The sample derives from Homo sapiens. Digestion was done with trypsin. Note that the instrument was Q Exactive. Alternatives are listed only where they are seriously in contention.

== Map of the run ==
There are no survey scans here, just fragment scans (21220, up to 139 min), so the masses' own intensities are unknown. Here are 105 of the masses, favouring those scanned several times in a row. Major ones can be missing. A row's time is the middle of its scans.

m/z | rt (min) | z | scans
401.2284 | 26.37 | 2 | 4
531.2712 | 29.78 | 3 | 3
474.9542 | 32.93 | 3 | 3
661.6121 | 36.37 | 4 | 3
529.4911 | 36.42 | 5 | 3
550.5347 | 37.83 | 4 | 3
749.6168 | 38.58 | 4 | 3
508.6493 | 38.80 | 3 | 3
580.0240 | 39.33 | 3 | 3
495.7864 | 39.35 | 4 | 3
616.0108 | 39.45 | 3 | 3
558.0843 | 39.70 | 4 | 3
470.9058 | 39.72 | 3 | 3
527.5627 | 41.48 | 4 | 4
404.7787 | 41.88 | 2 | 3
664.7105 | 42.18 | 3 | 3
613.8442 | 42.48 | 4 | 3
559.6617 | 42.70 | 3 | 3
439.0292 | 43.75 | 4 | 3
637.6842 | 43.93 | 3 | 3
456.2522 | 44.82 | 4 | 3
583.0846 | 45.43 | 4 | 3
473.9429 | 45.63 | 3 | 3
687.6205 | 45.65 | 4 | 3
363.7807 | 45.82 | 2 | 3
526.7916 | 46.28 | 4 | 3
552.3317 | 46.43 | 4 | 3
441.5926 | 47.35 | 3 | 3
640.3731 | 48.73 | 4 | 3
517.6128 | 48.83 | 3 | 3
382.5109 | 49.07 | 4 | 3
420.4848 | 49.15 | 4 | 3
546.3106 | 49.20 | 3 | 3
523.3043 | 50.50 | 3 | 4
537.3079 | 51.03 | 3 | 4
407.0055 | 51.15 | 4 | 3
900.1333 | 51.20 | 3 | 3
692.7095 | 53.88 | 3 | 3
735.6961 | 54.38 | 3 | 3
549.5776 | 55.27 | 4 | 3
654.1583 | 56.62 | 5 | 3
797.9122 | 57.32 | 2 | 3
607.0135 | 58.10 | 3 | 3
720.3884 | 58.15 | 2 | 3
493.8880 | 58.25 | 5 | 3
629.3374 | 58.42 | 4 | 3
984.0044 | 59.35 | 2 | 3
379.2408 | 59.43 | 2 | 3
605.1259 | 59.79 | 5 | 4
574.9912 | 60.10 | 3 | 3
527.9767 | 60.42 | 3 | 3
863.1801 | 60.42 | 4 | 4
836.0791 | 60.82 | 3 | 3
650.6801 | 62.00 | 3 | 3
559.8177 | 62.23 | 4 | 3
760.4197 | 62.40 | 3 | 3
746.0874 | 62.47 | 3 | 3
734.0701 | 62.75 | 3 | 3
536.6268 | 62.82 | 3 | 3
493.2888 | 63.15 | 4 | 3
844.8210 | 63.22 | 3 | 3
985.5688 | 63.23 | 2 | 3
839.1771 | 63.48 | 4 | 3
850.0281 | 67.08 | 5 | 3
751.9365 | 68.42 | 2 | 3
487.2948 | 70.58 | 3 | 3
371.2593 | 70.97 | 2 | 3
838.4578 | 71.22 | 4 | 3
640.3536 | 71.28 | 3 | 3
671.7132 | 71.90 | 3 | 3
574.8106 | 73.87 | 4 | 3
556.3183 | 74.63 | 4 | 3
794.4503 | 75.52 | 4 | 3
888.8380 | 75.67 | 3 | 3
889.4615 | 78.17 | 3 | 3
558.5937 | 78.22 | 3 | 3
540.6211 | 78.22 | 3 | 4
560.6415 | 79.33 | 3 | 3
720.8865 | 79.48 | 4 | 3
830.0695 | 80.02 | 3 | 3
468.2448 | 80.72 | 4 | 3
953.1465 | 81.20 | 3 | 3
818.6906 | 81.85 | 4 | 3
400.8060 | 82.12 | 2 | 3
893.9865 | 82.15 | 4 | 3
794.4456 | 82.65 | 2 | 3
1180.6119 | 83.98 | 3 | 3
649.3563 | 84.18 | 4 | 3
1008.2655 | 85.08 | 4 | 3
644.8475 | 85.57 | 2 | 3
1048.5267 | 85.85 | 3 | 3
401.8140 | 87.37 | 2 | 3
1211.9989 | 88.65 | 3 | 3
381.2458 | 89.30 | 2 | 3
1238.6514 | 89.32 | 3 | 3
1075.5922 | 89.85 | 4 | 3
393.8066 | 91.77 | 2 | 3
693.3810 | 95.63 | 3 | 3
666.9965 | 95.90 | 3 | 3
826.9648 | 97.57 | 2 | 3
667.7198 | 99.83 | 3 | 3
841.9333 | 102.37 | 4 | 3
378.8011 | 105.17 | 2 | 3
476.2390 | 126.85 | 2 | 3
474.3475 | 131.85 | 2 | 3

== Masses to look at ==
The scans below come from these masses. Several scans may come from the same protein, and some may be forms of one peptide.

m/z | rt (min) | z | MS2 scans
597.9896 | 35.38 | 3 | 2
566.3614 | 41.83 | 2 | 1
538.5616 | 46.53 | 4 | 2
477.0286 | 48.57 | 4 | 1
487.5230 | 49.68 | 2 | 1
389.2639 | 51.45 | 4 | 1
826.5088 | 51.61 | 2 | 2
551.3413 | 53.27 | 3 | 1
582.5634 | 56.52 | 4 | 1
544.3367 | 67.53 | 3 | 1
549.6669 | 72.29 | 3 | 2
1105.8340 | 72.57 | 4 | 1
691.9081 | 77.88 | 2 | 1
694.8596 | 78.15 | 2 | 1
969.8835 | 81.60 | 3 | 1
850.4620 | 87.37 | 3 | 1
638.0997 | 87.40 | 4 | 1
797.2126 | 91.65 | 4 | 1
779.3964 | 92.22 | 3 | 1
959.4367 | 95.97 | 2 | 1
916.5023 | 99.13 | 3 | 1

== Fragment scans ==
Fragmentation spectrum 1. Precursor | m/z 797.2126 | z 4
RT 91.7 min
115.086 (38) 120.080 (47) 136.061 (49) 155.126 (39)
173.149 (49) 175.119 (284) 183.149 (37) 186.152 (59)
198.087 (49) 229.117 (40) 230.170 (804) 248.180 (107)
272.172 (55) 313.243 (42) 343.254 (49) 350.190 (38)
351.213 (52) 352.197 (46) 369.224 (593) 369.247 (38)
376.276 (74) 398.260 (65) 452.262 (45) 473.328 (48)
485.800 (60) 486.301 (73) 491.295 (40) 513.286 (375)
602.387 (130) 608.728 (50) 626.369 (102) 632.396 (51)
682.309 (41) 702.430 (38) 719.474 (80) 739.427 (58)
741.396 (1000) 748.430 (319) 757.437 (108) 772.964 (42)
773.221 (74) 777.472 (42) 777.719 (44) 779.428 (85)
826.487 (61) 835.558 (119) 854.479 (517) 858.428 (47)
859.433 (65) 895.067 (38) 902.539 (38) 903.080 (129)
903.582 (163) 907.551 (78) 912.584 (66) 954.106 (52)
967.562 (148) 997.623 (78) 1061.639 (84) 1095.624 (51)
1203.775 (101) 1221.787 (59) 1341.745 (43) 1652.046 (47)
Ranked matches:
  [+229.1629]-PADLDLIQSTPFK[+229.1629]PLALK[+229.1629]T[+79.9663]PPR (0.99)
Fragment assignments: 120.080 = imm. F, 175.119 = y1, 229.117 = int(DL), 230.170 = cleaved tag, 272.172 = y2, 351.213 = y3-H2O, 352.197 = y3-NH3, 369.224 = y3, 398.260 = b2, 452.262 = y4-H3PO4, 513.286 = b3, 602.387 = y9-H3PO4 2+, 626.369 = b4, 741.396 = b5, 826.487 = a6, 854.479 = b6, 903.080 = y12-H3PO4 2+, 903.582 = y12-H3PO4 2+ M+1, 967.562 = b7, 1095.624 = b8, 1203.775 = y9-H3PO4

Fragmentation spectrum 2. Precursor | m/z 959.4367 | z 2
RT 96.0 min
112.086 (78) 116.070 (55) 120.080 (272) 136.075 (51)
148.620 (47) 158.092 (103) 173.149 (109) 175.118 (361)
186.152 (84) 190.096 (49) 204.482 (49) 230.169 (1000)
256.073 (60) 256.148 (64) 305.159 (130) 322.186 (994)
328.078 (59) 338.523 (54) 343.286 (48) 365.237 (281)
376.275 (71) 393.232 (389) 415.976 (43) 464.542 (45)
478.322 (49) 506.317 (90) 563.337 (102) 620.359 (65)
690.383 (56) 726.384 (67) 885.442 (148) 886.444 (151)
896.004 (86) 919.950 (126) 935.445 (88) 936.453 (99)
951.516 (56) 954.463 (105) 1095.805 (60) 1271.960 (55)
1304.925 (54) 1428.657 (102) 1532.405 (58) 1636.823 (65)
Ranked matches:
  [+229.1629]-YLGGS[+79.9663]MDLSTFDFR (0.99)
Fragment assignments: 112.086 = imm. R-NH3, 120.080 = imm. F, 136.075 = imm. Y, 158.092 = y1-NH3, 175.118 = y1, 230.169 = cleaved tag, 305.159 = y2-NH3, 322.186 = y2, 365.237 = a1, 393.232 = b1, 478.322 = a2, 506.317 = b2, 563.337 = b3, 620.359 = b4, 885.442 = y7, 886.444 = y7 M+1, 935.445 = b7-H3PO4, 936.453 = b7-H3PO4 M+1

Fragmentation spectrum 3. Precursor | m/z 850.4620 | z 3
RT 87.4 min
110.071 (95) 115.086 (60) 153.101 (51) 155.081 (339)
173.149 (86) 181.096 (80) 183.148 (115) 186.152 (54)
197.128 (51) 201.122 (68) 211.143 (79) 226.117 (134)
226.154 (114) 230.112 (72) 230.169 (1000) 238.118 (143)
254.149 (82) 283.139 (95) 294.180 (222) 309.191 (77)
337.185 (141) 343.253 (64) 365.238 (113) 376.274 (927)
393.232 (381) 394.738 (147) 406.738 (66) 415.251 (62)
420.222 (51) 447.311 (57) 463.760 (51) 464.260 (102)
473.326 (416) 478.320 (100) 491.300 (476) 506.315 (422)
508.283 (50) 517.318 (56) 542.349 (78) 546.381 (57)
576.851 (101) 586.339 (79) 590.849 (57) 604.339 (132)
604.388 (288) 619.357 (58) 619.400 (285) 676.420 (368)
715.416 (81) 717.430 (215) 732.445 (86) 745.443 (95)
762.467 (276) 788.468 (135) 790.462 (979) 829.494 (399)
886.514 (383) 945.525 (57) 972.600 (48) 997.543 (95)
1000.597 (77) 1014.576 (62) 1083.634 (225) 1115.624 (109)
Ranked matches:
  [+229.1629]-YILGNPLT[+79.9663]PGVTQGPQIDK[+229.1629] (0.99)
Fragment assignments: 155.081 = int(PG), 183.148 = int(PL-CO), 201.122 = int(VT), 211.143 = int(PL), 226.117 = int(PQ), 230.112 = int(TQ), 230.169 = cleaved tag, 254.149 = int(PGV), 283.139 = int(QGP), 294.180 = y3-NH3 2+, 365.238 = a1, 376.274 = y1, 393.232 = b1, 406.738 = y5-NH3 2+, 415.251 = y5 2+, 478.320 = a2, 491.300 = y2, 506.315 = b2, 604.388 = y3, 619.400 = b3, 676.420 = b4, 715.416 = y4-NH3, 732.445 = y4, 762.467 = a5, 790.462 = b5, 829.494 = y5, 886.514 = y6, 972.600 = a7, 997.543 = y7-NH3, 1000.597 = b7, 1014.576 = y7, 1083.634 = b8-H3PO4, 1115.624 = y8

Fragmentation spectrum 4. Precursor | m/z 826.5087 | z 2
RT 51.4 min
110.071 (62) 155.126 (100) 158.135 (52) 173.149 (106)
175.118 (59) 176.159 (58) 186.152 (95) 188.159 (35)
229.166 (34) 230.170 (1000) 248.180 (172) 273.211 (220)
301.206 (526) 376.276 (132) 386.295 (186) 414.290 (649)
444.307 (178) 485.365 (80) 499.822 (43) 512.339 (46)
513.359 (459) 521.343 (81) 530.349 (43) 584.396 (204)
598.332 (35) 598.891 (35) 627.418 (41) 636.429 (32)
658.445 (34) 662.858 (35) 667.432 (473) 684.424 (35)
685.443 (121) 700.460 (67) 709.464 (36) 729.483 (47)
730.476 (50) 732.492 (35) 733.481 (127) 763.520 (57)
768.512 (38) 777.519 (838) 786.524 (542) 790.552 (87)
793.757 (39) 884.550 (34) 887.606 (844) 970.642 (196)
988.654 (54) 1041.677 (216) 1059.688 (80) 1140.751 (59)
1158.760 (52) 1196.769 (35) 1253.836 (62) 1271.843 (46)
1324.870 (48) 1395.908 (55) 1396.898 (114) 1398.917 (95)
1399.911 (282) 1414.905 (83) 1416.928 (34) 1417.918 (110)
Ranked matches:
  [+229.1629]-ALVAT[+79.9663]PGK[+229.1629]K[+229.1629] (0.99)
Fragment assignments: 230.170 = cleaved tag, 273.211 = a1, 301.206 = b1, 376.276 = y1, 386.295 = a2, 414.290 = b2, 444.307 = y4 2+, 485.365 = a3, 512.339 = int(PGK[+229.1629]), 513.359 = b3, 521.343 = y6-H3PO4 2+, 584.396 = b4, 627.418 = y8-H3PO4 2+, 667.432 = b5-H3PO4, 777.519 = prec-H3PO4 2+, 790.552 = y3, 887.606 = y4, 970.642 = y5-H3PO4, 1041.677 = y6-H3PO4, 1140.751 = y7-H3PO4, 1253.836 = y8-H3PO4

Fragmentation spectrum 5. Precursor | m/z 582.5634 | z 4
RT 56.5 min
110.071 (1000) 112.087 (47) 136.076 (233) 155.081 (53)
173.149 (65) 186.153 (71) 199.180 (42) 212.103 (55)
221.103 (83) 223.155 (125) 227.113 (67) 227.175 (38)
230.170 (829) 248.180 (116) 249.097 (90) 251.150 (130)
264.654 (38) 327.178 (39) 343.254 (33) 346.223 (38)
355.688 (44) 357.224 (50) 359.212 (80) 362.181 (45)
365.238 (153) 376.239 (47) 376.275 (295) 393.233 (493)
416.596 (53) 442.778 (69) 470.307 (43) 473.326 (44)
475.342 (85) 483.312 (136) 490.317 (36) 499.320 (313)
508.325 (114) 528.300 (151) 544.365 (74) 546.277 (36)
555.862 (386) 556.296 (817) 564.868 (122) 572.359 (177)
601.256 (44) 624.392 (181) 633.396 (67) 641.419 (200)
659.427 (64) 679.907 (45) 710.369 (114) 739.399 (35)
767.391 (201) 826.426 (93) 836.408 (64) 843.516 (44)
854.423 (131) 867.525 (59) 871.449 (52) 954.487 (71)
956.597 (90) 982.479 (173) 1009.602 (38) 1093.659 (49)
Ranked matches:
  [+229.1629]-YYPGGSQHLIS[+79.9663]RPSVK[+229.1629] (0.55)
  [+229.1629]-YYPGGSQHLISRPS[+79.9663]VK[+229.1629] (0.40)
Fragment assignments under the best match: 110.071 = imm. H, 112.087 = imm. R-NH3, 136.076 = imm. Y, 155.081 = int(PG), 199.180 = int(LI-CO), 212.103 = int(PGG), 223.155 = int(HL-CO), 227.175 = int(LI), 230.170 = cleaved tag, 251.150 = int(HL), 365.238 = a1, 376.275 = y1, 393.233 = b1, 442.778 = y6-H3PO4 2+, 475.342 = y2, 499.320 = y7-H3PO4 2+, 528.300 = a2, 544.365 = y3-H2O, 555.862 = y8-H3PO4 2+, 556.296 = b2, 624.392 = y9-H3PO4 2+, 641.419 = y4-H2O, 659.427 = y4, 710.369 = b4, 739.399 = a5, 767.391 = b5, 826.426 = a6, 836.408 = b6-H2O, 854.423 = b6, 954.487 = a7, 982.479 = b7

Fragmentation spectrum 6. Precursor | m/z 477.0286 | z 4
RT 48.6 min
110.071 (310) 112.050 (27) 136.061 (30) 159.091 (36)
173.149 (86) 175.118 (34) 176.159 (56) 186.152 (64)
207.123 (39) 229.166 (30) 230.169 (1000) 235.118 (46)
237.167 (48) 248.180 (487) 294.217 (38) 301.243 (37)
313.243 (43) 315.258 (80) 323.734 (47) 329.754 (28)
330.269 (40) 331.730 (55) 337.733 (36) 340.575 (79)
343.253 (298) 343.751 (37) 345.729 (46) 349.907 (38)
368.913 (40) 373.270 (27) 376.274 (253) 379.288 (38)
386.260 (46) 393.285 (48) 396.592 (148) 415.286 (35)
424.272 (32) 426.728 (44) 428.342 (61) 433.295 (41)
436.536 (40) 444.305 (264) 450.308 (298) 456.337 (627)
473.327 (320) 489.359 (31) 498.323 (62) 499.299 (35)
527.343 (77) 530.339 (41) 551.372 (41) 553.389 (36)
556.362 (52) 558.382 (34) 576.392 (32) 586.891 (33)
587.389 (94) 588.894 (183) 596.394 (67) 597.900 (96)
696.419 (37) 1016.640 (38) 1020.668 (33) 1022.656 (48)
Ranked matches:
  [+229.1629]-LIPHK[+229.1629]GT[+79.9663]M[+15.9949]PK[+229.1629] (0.99)
Fragment assignments: 110.071 = imm. H, 230.169 = cleaved tag, 237.167 = y2 2+, 315.258 = a1, 343.253 = b1, 345.729 = b4 2+, 349.907 = b5 3+, 368.913 = b6 3+, 376.274 = y1, 428.342 = a2, 456.337 = b2, 473.327 = y2, 553.389 = b3, 556.362 = y3-CH4SO

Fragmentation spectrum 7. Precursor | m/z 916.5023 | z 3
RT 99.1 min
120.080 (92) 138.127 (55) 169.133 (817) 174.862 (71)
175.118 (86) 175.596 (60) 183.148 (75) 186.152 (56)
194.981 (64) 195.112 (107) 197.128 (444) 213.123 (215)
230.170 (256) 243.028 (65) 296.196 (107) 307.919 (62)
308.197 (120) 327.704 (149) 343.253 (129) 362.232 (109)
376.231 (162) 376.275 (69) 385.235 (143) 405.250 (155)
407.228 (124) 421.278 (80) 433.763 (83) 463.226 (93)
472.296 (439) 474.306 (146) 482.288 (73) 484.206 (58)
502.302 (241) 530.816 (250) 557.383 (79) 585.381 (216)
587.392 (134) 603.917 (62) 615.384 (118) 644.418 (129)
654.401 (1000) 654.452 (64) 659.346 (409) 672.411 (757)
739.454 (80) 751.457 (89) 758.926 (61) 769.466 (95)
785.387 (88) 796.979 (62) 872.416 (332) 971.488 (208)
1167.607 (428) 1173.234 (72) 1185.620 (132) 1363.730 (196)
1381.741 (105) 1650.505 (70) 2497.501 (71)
Ranked matches:
  [+229.1629]-LELSPPPPLLPVPVVSGS[+79.9663]PVGSSGR (0.95)
Fragment assignments: 169.133 = int(PV-CO), 175.118 = y1, 195.112 = int(PP), 197.128 = int(PV), 230.170 = cleaved tag, 296.196 = int(VPV), 308.197 = int(PPL), 343.253 = b1, 405.250 = int(PPPL), 421.278 = int(PPLL), 463.226 = y5, 472.296 = b2, 502.302 = int(PPPPL), 557.383 = a3, 585.381 = b3, 615.384 = int(PPPPLL), 644.418 = a4, 654.401 = b4-H2O, 659.346 = y7, 672.411 = b4, 751.457 = b5-H2O, 769.466 = b5, 785.387 = y9-H3PO4, 872.416 = y10-H3PO4, 971.488 = y11-H3PO4, 1167.607 = y13-H3PO4, 1363.730 = y15-H3PO4

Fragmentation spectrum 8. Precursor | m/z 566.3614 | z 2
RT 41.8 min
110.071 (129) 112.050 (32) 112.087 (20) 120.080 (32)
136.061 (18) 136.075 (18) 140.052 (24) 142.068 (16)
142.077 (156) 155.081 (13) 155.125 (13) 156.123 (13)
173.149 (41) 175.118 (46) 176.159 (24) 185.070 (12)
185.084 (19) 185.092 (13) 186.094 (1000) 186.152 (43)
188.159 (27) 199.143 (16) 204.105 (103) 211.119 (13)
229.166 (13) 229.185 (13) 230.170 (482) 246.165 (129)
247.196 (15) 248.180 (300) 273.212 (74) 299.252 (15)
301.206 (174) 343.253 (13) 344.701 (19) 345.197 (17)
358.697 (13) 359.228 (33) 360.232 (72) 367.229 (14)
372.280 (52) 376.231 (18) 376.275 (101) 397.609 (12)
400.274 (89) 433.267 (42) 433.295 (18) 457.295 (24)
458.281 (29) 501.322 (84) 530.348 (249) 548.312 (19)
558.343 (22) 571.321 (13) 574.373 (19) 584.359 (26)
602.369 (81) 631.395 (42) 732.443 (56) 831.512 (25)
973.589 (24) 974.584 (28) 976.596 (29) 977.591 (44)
Ranked matches:
  [+229.1629]-AVTTPGK[+229.1629] (0.99)
Fragment assignments: 230.170 = cleaved tag, 273.212 = a1, 301.206 = b1, 372.280 = a2, 376.275 = y1, 400.274 = b2, 433.295 = y2, 501.322 = b3, 530.348 = y3, 574.373 = a4, 584.359 = b4-H2O, 602.369 = b4, 631.395 = y4, 732.443 = y5, 831.512 = y6

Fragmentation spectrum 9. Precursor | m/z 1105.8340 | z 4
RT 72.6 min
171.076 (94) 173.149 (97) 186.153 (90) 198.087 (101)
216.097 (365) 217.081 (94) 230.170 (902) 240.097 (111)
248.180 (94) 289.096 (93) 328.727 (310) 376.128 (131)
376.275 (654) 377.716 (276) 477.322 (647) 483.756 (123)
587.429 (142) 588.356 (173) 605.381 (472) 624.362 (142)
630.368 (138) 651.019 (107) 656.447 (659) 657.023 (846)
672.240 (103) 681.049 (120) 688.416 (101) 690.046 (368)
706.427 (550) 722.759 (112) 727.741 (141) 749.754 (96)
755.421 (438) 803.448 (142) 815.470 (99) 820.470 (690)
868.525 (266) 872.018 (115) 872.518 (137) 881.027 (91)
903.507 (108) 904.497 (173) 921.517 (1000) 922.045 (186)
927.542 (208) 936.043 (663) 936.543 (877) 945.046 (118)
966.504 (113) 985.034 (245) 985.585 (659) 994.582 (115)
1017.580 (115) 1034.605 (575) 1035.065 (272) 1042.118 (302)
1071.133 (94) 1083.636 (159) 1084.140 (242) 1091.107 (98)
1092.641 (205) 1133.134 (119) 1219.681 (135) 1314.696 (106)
Ranked matches:
  [+229.1629]-K[+229.1629]S[+79.9663]PDK[+229.1629]TESSLQVITVTSEQC[+57.0215]NTNALTNTQTK[+229.1629] (0.99)
Fragment assignments: 198.087 = int(NT-H2O), 216.097 = int(NT), 217.081 = int(ES), 230.170 = cleaved tag, 289.096 = int(QC[+57.0215]), 328.727 = b2-H3PO4 2+, 376.128 = int(C[+57.0215]NT), 376.275 = y1, 377.716 = b2 2+, 477.322 = y2, 483.756 = b4 2+, 587.429 = b1, 588.356 = y3-NH3, 605.381 = y3, 656.447 = b2-H3PO4, 657.023 = b11 3+, 688.416 = y4-H2O, 690.046 = b12 3+, 706.427 = y4, 727.741 = b13 3+, 803.448 = y5-NH3, 815.470 = b9-H3PO4 2+, 820.470 = y5, 868.525 = b4-H3PO4, 872.018 = b10-H3PO4 2+, 872.518 = b10-H3PO4 2+ M+1, 903.507 = y6-H2O, 904.497 = y6-NH3, 921.517 = y6, 936.043 = b11-H3PO4 2+, 936.543 = b11-H3PO4 2+ M+1, 966.504 = b4, 985.034 = b11 2+, 985.585 = b12-H3PO4 2+, 1017.580 = y7-NH3, 1034.605 = y7, 1042.118 = b13-H3PO4 2+, 1091.107 = b13 2+, 1092.641 = b14-H3PO4 2+, 1219.681 = y9

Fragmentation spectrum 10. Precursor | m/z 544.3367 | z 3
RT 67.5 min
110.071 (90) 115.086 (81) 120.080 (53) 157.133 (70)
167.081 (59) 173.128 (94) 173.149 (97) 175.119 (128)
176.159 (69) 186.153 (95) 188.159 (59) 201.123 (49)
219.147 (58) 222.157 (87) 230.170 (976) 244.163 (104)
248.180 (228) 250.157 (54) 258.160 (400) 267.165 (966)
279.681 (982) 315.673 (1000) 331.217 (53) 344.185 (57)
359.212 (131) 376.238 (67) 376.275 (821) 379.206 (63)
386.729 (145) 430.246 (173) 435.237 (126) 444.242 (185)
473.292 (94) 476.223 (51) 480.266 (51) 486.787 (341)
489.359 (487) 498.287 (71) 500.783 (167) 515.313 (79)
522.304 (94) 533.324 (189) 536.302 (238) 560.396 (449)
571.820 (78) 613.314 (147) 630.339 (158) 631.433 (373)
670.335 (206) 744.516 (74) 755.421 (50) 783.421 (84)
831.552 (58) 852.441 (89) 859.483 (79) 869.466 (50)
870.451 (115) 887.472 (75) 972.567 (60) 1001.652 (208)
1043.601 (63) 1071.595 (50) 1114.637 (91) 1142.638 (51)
Ranked matches:
  [+229.1629]-ERDARTLLAK[+229.1629] (0.35)
Fragment assignments: 230.170 = cleaved tag, 258.160 = b2 2+, 315.673 = b3 2+, 331.217 = a1, 359.212 = b1, 376.275 = y1, 498.287 = b2-NH3, 515.313 = b2, 536.302 = b7 2+, 560.396 = y3, 613.314 = b3-NH3, 630.339 = b3

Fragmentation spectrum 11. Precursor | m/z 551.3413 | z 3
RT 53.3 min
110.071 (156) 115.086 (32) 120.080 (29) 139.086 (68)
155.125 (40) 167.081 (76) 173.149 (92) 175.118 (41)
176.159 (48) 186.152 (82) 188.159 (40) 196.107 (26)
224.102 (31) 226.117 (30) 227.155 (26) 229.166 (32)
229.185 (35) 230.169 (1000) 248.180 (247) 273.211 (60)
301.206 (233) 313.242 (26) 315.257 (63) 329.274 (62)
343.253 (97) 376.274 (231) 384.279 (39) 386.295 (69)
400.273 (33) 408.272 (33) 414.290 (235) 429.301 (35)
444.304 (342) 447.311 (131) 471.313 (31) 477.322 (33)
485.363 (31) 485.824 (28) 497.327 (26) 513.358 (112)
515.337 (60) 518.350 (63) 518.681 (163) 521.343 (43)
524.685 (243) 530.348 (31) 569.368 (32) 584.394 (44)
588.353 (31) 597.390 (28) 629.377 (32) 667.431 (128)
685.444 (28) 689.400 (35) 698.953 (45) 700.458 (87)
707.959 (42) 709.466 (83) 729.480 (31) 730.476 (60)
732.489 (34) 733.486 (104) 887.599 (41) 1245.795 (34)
The same neutral mass as scan 4, at another charge, but 2 min later. Shared peaks include that scan's b1, b2, b3, b4, y1, y4 and y4 2+.
Ranked matches:
  [+229.1629]-ALVAT[+79.9663]PGK[+229.1629]K[+229.1629] (0.99)
Fragment assignments: 230.169 = cleaved tag, 273.211 = a1, 301.206 = b1, 376.274 = y1, 386.295 = a2, 414.290 = b2, 444.304 = y4 2+, 485.363 = a3, 485.824 = y5-H3PO4 2+, 513.358 = b3, 518.681 = prec-H3PO4 3+, 521.343 = y6-H3PO4 2+, 584.394 = b4, 667.431 = b5-H3PO4, 887.599 = y4

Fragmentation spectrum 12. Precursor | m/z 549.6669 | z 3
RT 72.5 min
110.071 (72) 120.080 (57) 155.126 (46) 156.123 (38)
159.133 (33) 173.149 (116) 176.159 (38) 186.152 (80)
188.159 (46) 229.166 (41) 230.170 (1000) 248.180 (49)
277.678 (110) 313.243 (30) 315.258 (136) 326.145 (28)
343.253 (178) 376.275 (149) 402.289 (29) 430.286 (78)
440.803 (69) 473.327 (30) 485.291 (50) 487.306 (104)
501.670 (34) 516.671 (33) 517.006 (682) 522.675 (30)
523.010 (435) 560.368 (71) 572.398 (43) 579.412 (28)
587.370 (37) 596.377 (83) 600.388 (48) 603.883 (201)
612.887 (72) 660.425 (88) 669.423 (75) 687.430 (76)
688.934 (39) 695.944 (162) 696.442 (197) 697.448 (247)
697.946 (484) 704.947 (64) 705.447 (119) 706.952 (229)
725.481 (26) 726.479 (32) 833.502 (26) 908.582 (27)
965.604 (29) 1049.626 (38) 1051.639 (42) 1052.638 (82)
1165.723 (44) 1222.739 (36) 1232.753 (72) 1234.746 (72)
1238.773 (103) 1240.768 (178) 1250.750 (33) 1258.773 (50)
Ranked matches: unidentified

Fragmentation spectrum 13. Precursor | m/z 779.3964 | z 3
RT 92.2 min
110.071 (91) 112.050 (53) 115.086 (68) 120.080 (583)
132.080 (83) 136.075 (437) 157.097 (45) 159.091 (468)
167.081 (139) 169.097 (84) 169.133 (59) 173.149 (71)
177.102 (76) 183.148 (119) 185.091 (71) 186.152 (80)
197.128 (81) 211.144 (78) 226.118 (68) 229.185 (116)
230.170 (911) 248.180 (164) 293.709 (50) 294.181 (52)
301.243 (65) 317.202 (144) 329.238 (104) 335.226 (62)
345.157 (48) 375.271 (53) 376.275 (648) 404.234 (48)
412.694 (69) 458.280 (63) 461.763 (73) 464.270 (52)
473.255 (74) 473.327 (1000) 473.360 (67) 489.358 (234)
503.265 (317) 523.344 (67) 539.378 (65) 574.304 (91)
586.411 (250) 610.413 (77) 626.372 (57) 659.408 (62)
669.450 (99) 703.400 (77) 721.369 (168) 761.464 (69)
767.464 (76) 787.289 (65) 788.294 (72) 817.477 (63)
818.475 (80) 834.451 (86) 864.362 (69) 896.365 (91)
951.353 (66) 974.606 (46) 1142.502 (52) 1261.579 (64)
Ranked matches: unassigned

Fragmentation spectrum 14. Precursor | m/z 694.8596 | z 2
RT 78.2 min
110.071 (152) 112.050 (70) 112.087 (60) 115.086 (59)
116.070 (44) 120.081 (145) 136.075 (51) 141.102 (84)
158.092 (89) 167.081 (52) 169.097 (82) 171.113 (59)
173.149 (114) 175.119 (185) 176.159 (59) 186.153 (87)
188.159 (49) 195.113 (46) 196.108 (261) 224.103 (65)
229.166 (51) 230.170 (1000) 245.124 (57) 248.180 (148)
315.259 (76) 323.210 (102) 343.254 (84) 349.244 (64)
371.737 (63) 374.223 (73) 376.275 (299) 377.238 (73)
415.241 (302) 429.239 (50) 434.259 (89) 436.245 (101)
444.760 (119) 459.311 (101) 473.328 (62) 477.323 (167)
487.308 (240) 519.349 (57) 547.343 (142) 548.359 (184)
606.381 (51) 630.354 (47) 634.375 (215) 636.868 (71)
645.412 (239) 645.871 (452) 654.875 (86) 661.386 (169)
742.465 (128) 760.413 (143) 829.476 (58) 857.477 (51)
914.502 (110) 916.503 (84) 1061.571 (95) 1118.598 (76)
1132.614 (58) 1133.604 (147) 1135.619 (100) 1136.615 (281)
Ranked matches:
  [+229.1629]-FGLNVS[+79.9663]SISR (0.85)
  [+229.1629]-FGLNVSS[+79.9663]ISR (0.15)
Fragment assignments under the best match: 112.087 = imm. R-NH3, 120.081 = imm. F, 158.092 = y1-NH3, 175.119 = y1, 230.170 = cleaved tag, 245.124 = y2-NH3, 349.244 = a1, 377.238 = b1, 434.259 = b2, 519.349 = a3, 547.343 = b3, 630.354 = y6-H3PO4, 645.871 = prec-H3PO4 2+, 661.386 = b4, 829.476 = b6-H3PO4, 857.477 = y8-H3PO4, 914.502 = y9-H3PO4, 916.503 = b7-H3PO4

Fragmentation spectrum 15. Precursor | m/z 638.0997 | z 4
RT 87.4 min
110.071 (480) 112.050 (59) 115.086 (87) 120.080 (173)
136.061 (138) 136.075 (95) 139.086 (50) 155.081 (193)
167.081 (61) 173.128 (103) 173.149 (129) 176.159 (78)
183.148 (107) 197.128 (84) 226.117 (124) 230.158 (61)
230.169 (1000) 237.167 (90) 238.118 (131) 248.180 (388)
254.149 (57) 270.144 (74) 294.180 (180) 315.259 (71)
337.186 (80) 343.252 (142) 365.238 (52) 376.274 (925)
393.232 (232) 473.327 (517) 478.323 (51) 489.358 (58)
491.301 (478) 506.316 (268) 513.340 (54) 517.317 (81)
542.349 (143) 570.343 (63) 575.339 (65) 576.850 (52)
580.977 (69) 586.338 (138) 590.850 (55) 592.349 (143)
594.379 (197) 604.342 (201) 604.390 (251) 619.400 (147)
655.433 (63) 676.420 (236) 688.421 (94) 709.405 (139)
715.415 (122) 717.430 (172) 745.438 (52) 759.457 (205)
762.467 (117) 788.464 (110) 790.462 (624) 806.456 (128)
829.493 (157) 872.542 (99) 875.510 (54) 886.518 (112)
Same neutral mass as scan 3, at another charge and at about the same time. The peaks in common include scan 3's b3, b4, b5, y1, y2, y3, y5 and y6.
Ranked matches:
  [+229.1629]-YILGNPLT[+79.9663]PGVTQGPQIDK[+229.1629] (0.95)
  [+229.1629]-YILGNPLTPGVT[+79.9663]QGPQIDK[+229.1629] (0.05)
Fragment assignments under the best match: 136.075 = imm. Y, 230.169 = cleaved tag, 254.149 = int(PGV), 294.180 = y3-NH3 2+, 365.238 = a1, 376.274 = y1, 393.232 = b1, 478.323 = a2, 491.301 = y2, 506.316 = b2, 604.390 = y3, 619.400 = b3, 676.420 = b4, 715.415 = y4-NH3, 762.467 = a5, 790.462 = b5, 829.493 = y5, 886.518 = y6

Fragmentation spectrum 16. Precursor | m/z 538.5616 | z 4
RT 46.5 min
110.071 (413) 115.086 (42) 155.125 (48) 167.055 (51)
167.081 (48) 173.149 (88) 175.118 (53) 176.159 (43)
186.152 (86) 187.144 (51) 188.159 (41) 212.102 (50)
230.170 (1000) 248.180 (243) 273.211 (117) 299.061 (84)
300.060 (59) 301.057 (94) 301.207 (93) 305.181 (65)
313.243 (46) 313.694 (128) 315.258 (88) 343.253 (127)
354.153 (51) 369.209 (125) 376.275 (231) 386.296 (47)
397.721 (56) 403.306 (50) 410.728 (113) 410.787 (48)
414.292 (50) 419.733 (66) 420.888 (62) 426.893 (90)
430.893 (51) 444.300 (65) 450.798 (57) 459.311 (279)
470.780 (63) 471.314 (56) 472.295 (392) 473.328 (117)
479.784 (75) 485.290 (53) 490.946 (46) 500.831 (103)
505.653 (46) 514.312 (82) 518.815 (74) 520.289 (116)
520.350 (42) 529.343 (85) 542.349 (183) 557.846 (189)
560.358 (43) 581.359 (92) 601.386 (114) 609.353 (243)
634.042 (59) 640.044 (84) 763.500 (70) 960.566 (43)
Ranked matches:
  [+229.1629]-IEHQTITT[+79.9663]PSK[+229.1629]K[+229.1629] as its M+1 isotope (0.55)
  [+229.1629]-IEHQT[+79.9663]ITTPSK[+229.1629]K[+229.1629] as its M+1 isotope (0.30)
Fragment assignments under the best match: 110.071 = imm. H, 230.170 = cleaved tag, 305.181 = b3 2+, 315.258 = a1, 343.253 = b1, 369.209 = b4 2+, 376.275 = y1, 410.728 = b5-H2O 2+, 410.787 = y3 2+, 419.733 = b5 2+, 444.300 = a2, 450.798 = y4-NH3 2+, 459.311 = y4 2+, 472.295 = b2, 500.831 = y5-H3PO4 2+, 542.349 = int(PSK[+229.1629]), 581.359 = a3, 609.353 = b3

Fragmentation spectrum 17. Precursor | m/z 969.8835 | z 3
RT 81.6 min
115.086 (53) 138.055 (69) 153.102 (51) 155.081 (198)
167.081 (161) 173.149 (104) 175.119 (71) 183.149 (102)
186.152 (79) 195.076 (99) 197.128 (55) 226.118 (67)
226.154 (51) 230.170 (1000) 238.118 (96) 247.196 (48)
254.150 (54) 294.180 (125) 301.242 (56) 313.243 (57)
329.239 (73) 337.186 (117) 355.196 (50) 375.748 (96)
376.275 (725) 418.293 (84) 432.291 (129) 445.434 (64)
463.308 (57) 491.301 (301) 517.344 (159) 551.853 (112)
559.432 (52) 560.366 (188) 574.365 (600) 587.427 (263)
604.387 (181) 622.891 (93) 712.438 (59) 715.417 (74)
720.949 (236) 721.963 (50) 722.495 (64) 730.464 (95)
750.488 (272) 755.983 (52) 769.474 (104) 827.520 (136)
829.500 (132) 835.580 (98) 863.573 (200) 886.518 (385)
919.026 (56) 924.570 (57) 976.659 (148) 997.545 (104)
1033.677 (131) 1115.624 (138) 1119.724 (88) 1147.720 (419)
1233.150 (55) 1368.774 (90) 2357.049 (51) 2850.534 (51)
Ranked matches:
  [+229.1629]-K[+229.1629]YILGNPLT[+79.9663]PGVTQGPQIDK[+229.1629] as its M+1 isotope (0.99)
Fragment assignments: 155.081 = int(PG), 226.118 = int(PQ), 230.170 = cleaved tag, 254.150 = int(PGV), 294.180 = y3-NH3 2+, 355.196 = int(PGVT), 375.748 = b2 2+, 376.275 = y1, 432.291 = b3 2+, 491.301 = y2, 517.344 = b5 2+, 559.432 = a1, 574.365 = b6 2+, 587.427 = b1, 604.387 = y3, 622.891 = b7 2+, 715.417 = y4-NH3, 720.949 = b9-H3PO4 2+, 722.495 = a2, 750.488 = b2, 769.474 = b10-H3PO4 2+, 829.500 = y5, 835.580 = a3, 863.573 = b3, 886.518 = y6, 976.659 = b4, 997.545 = y7-NH3, 1033.677 = b5, 1115.624 = y8, 1119.724 = a6, 1147.720 = b6, 1368.774 = y11

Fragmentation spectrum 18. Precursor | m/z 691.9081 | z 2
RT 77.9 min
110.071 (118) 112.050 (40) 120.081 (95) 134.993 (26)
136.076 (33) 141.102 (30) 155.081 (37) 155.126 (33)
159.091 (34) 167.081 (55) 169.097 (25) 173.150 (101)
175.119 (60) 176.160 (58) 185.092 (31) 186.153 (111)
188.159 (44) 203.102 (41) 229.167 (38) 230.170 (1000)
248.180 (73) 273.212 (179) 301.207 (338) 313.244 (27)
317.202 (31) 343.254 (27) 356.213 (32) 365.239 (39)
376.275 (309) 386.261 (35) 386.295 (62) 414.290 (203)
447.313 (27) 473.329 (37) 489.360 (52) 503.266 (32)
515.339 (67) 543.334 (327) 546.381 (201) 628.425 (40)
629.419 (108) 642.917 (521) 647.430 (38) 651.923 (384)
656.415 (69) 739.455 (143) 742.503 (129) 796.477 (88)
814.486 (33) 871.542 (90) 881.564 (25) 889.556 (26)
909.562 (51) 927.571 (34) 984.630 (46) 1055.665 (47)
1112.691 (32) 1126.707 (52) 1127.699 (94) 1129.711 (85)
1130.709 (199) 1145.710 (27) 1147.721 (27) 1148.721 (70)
Ranked matches:
  [+229.1629]-ALELT[+79.9663]GLK[+229.1629] (0.99)
Fragment assignments: 230.170 = cleaved tag, 273.212 = a1, 301.207 = b1, 376.275 = y1, 386.295 = a2, 414.290 = b2, 489.360 = y2, 515.339 = a3, 543.334 = b3, 546.381 = y3, 628.425 = a4, 629.419 = y4-H3PO4, 642.917 = prec-H3PO4 2+, 656.415 = b4, 739.455 = b5-H3PO4, 742.503 = y5-H3PO4, 796.477 = b6-H3PO4, 871.542 = y6-H3PO4, 909.562 = b7-H3PO4, 984.630 = y7-H3PO4

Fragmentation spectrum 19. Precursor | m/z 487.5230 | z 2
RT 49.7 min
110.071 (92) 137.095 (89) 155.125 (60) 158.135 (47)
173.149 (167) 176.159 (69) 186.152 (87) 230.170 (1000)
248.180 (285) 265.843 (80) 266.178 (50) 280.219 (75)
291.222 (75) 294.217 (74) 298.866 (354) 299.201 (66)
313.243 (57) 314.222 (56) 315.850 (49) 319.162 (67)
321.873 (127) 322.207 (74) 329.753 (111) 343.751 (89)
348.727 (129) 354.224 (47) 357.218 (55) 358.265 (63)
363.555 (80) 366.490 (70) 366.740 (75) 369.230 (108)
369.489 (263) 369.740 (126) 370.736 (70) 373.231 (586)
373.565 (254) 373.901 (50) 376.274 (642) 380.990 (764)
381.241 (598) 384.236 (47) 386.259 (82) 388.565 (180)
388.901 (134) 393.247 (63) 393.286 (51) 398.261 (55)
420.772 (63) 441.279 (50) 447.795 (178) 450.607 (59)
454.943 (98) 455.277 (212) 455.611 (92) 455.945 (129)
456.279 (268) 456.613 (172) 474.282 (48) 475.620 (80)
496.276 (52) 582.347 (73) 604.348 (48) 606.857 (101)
Ranked matches: no reliable match

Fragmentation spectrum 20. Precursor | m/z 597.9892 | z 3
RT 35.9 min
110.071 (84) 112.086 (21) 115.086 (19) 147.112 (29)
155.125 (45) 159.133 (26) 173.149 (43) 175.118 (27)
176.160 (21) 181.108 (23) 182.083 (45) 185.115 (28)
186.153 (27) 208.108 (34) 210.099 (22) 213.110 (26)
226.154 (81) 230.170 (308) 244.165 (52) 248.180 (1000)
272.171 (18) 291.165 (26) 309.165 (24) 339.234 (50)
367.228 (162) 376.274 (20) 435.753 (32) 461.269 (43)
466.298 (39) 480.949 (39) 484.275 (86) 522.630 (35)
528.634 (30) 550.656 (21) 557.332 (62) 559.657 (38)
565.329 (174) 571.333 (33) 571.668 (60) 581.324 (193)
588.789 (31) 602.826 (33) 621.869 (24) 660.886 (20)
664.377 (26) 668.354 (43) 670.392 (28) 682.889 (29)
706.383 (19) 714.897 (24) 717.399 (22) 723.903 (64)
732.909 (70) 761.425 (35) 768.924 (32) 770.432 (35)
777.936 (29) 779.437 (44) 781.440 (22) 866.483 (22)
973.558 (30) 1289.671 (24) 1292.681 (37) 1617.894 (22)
Ranked matches:
  [+229.1629]-HVDSLSQRS[+79.9663]PK[+229.1629] (0.80)
  [+229.1629]-HVDSLS[+79.9663]QRSPK[+229.1629] (0.20)
Fragment assignments under the best match: 110.071 = imm. H, 112.086 = imm. R-NH3, 230.170 = cleaved tag, 291.165 = b3 2+, 339.234 = a1, 367.228 = b1, 376.274 = y1, 466.298 = b2, 557.332 = y8-H3PO4 2+, 565.329 = prec-H3PO4 3+, 581.324 = b3, 664.377 = y10-H3PO4 2+, 668.354 = b4, 781.440 = b5

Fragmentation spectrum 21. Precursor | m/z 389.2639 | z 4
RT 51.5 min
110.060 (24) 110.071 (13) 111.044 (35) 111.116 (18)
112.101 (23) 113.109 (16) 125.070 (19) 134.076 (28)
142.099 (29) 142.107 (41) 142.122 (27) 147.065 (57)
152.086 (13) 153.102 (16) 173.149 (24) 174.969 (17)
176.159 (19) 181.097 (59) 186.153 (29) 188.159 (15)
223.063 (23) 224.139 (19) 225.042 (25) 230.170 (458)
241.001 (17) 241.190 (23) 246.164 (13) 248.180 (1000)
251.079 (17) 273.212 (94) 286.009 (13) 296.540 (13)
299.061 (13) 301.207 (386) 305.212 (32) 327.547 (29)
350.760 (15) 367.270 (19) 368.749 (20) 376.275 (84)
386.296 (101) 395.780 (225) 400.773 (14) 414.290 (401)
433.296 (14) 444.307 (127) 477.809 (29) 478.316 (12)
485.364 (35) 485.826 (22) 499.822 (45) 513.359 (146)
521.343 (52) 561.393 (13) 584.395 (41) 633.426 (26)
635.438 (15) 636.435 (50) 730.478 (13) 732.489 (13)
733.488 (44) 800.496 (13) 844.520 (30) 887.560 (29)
Against scan 11, the neutral mass is about 97.98 Da lighter. Recurring here: scan 11's b1, b2, b3, b4, y1 and y4 2+.
Ranked matches:
  [+229.1629]-ALVAT[-18.0106]PGK[+229.1629]K[+229.1629] (0.90)
Fragment assignments: 153.102 = int(T[-18.0106]P-CO), 181.097 = int(T[-18.0106]P), 230.170 = cleaved tag, 273.212 = a1, 296.540 = y4 3+, 301.207 = b1, 367.270 = y2 2+, 376.275 = y1, 386.296 = a2, 395.780 = y3 2+, 414.290 = b2, 444.307 = y4 2+, 485.364 = a3, 485.826 = y5 2+, 513.359 = b3, 521.343 = y6 2+, 584.395 = b4

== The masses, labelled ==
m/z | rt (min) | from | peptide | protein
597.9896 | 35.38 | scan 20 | [+229.1629]-HVDSLSQRS[+79.9663]PK[+229.1629] (site uncertain) | SEPTIN9
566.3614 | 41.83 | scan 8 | [+229.1629]-AVTTPGK[+229.1629] | NCL
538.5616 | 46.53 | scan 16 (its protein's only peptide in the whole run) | [+229.1629]-IEHQTITT[+79.9663]PSK[+229.1629]K[+229.1629] as its M+1 isotope (site uncertain) | RFC3 (rests on one peptide)
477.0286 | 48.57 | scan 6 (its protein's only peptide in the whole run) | [+229.1629]-LIPHK[+229.1629]GT[+79.9663]M[+15.9949]PK[+229.1629] | PARP4 (rests on one peptide)
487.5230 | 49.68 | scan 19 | unknown | -
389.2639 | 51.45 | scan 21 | [+229.1629]-ALVAT[-18.0106]PGK[+229.1629]K[+229.1629] | NCL
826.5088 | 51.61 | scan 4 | [+229.1629]-ALVAT[+79.9663]PGK[+229.1629]K[+229.1629] | NCL
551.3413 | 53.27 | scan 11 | [+229.1629]-ALVAT[+79.9663]PGK[+229.1629]K[+229.1629] | NCL
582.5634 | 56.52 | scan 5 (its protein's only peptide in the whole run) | [+229.1629]-YYPGGSQHLIS[+79.9663]RPSVK[+229.1629] (site uncertain) | KIDINS220 (rests on one peptide)
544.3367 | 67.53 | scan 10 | [+229.1629]-ERDARTLLAK[+229.1629] (only a guess) | NCL, if the peptide is right
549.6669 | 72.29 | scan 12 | unknown | -
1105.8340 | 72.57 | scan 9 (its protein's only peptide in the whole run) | [+229.1629]-K[+229.1629]S[+79.9663]PDK[+229.1629]TESSLQVITVTSEQC[+57.0215]NTNALTNTQTK[+229.1629] | ZNF292 (rests on one peptide)
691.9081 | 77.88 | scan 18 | [+229.1629]-ALELT[+79.9663]GLK[+229.1629] | NCL
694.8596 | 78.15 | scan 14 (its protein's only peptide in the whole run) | [+229.1629]-FGLNVS[+79.9663]SISR (site uncertain) | SARNP (rests on one peptide)
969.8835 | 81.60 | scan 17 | [+229.1629]-K[+229.1629]YILGNPLT[+79.9663]PGVTQGPQIDK[+229.1629] as its M+1 isotope | ALDH1A1
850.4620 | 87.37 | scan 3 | [+229.1629]-YILGNPLT[+79.9663]PGVTQGPQIDK[+229.1629] | ALDH1A1
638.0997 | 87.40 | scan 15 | [+229.1629]-YILGNPLT[+79.9663]PGVTQGPQIDK[+229.1629] (site uncertain) | ALDH1A1
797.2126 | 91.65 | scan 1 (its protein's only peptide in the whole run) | [+229.1629]-PADLDLIQSTPFK[+229.1629]PLALK[+229.1629]T[+79.9663]PPR | MFF (or a close relative) (rests on one peptide)
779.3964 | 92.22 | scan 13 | unknown | -
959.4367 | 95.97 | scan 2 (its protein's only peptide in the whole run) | [+229.1629]-YLGGS[+79.9663]MDLSTFDFR | MBD3 (rests on one peptide)
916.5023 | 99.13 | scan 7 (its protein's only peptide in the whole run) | [+229.1629]-LELSPPPPLLPVPVVSGS[+79.9663]PVGSSGR | SLC35B1 (rests on one peptide)

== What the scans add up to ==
- Scans 3, 15 and 17: 2 peptides of Aldehyde dehydrogenase 1A1 (ALDH1A1, P00352). These scans cover residues 329-348 of its 501 residues.
- Scans 4, 8, 11, 18 and 21: 3 peptides of Nucleolin (NCL, P19338). These scans cover residues 103-109, 117-125 and 363-370 of its 710 residues. Scan 10 may belong here too.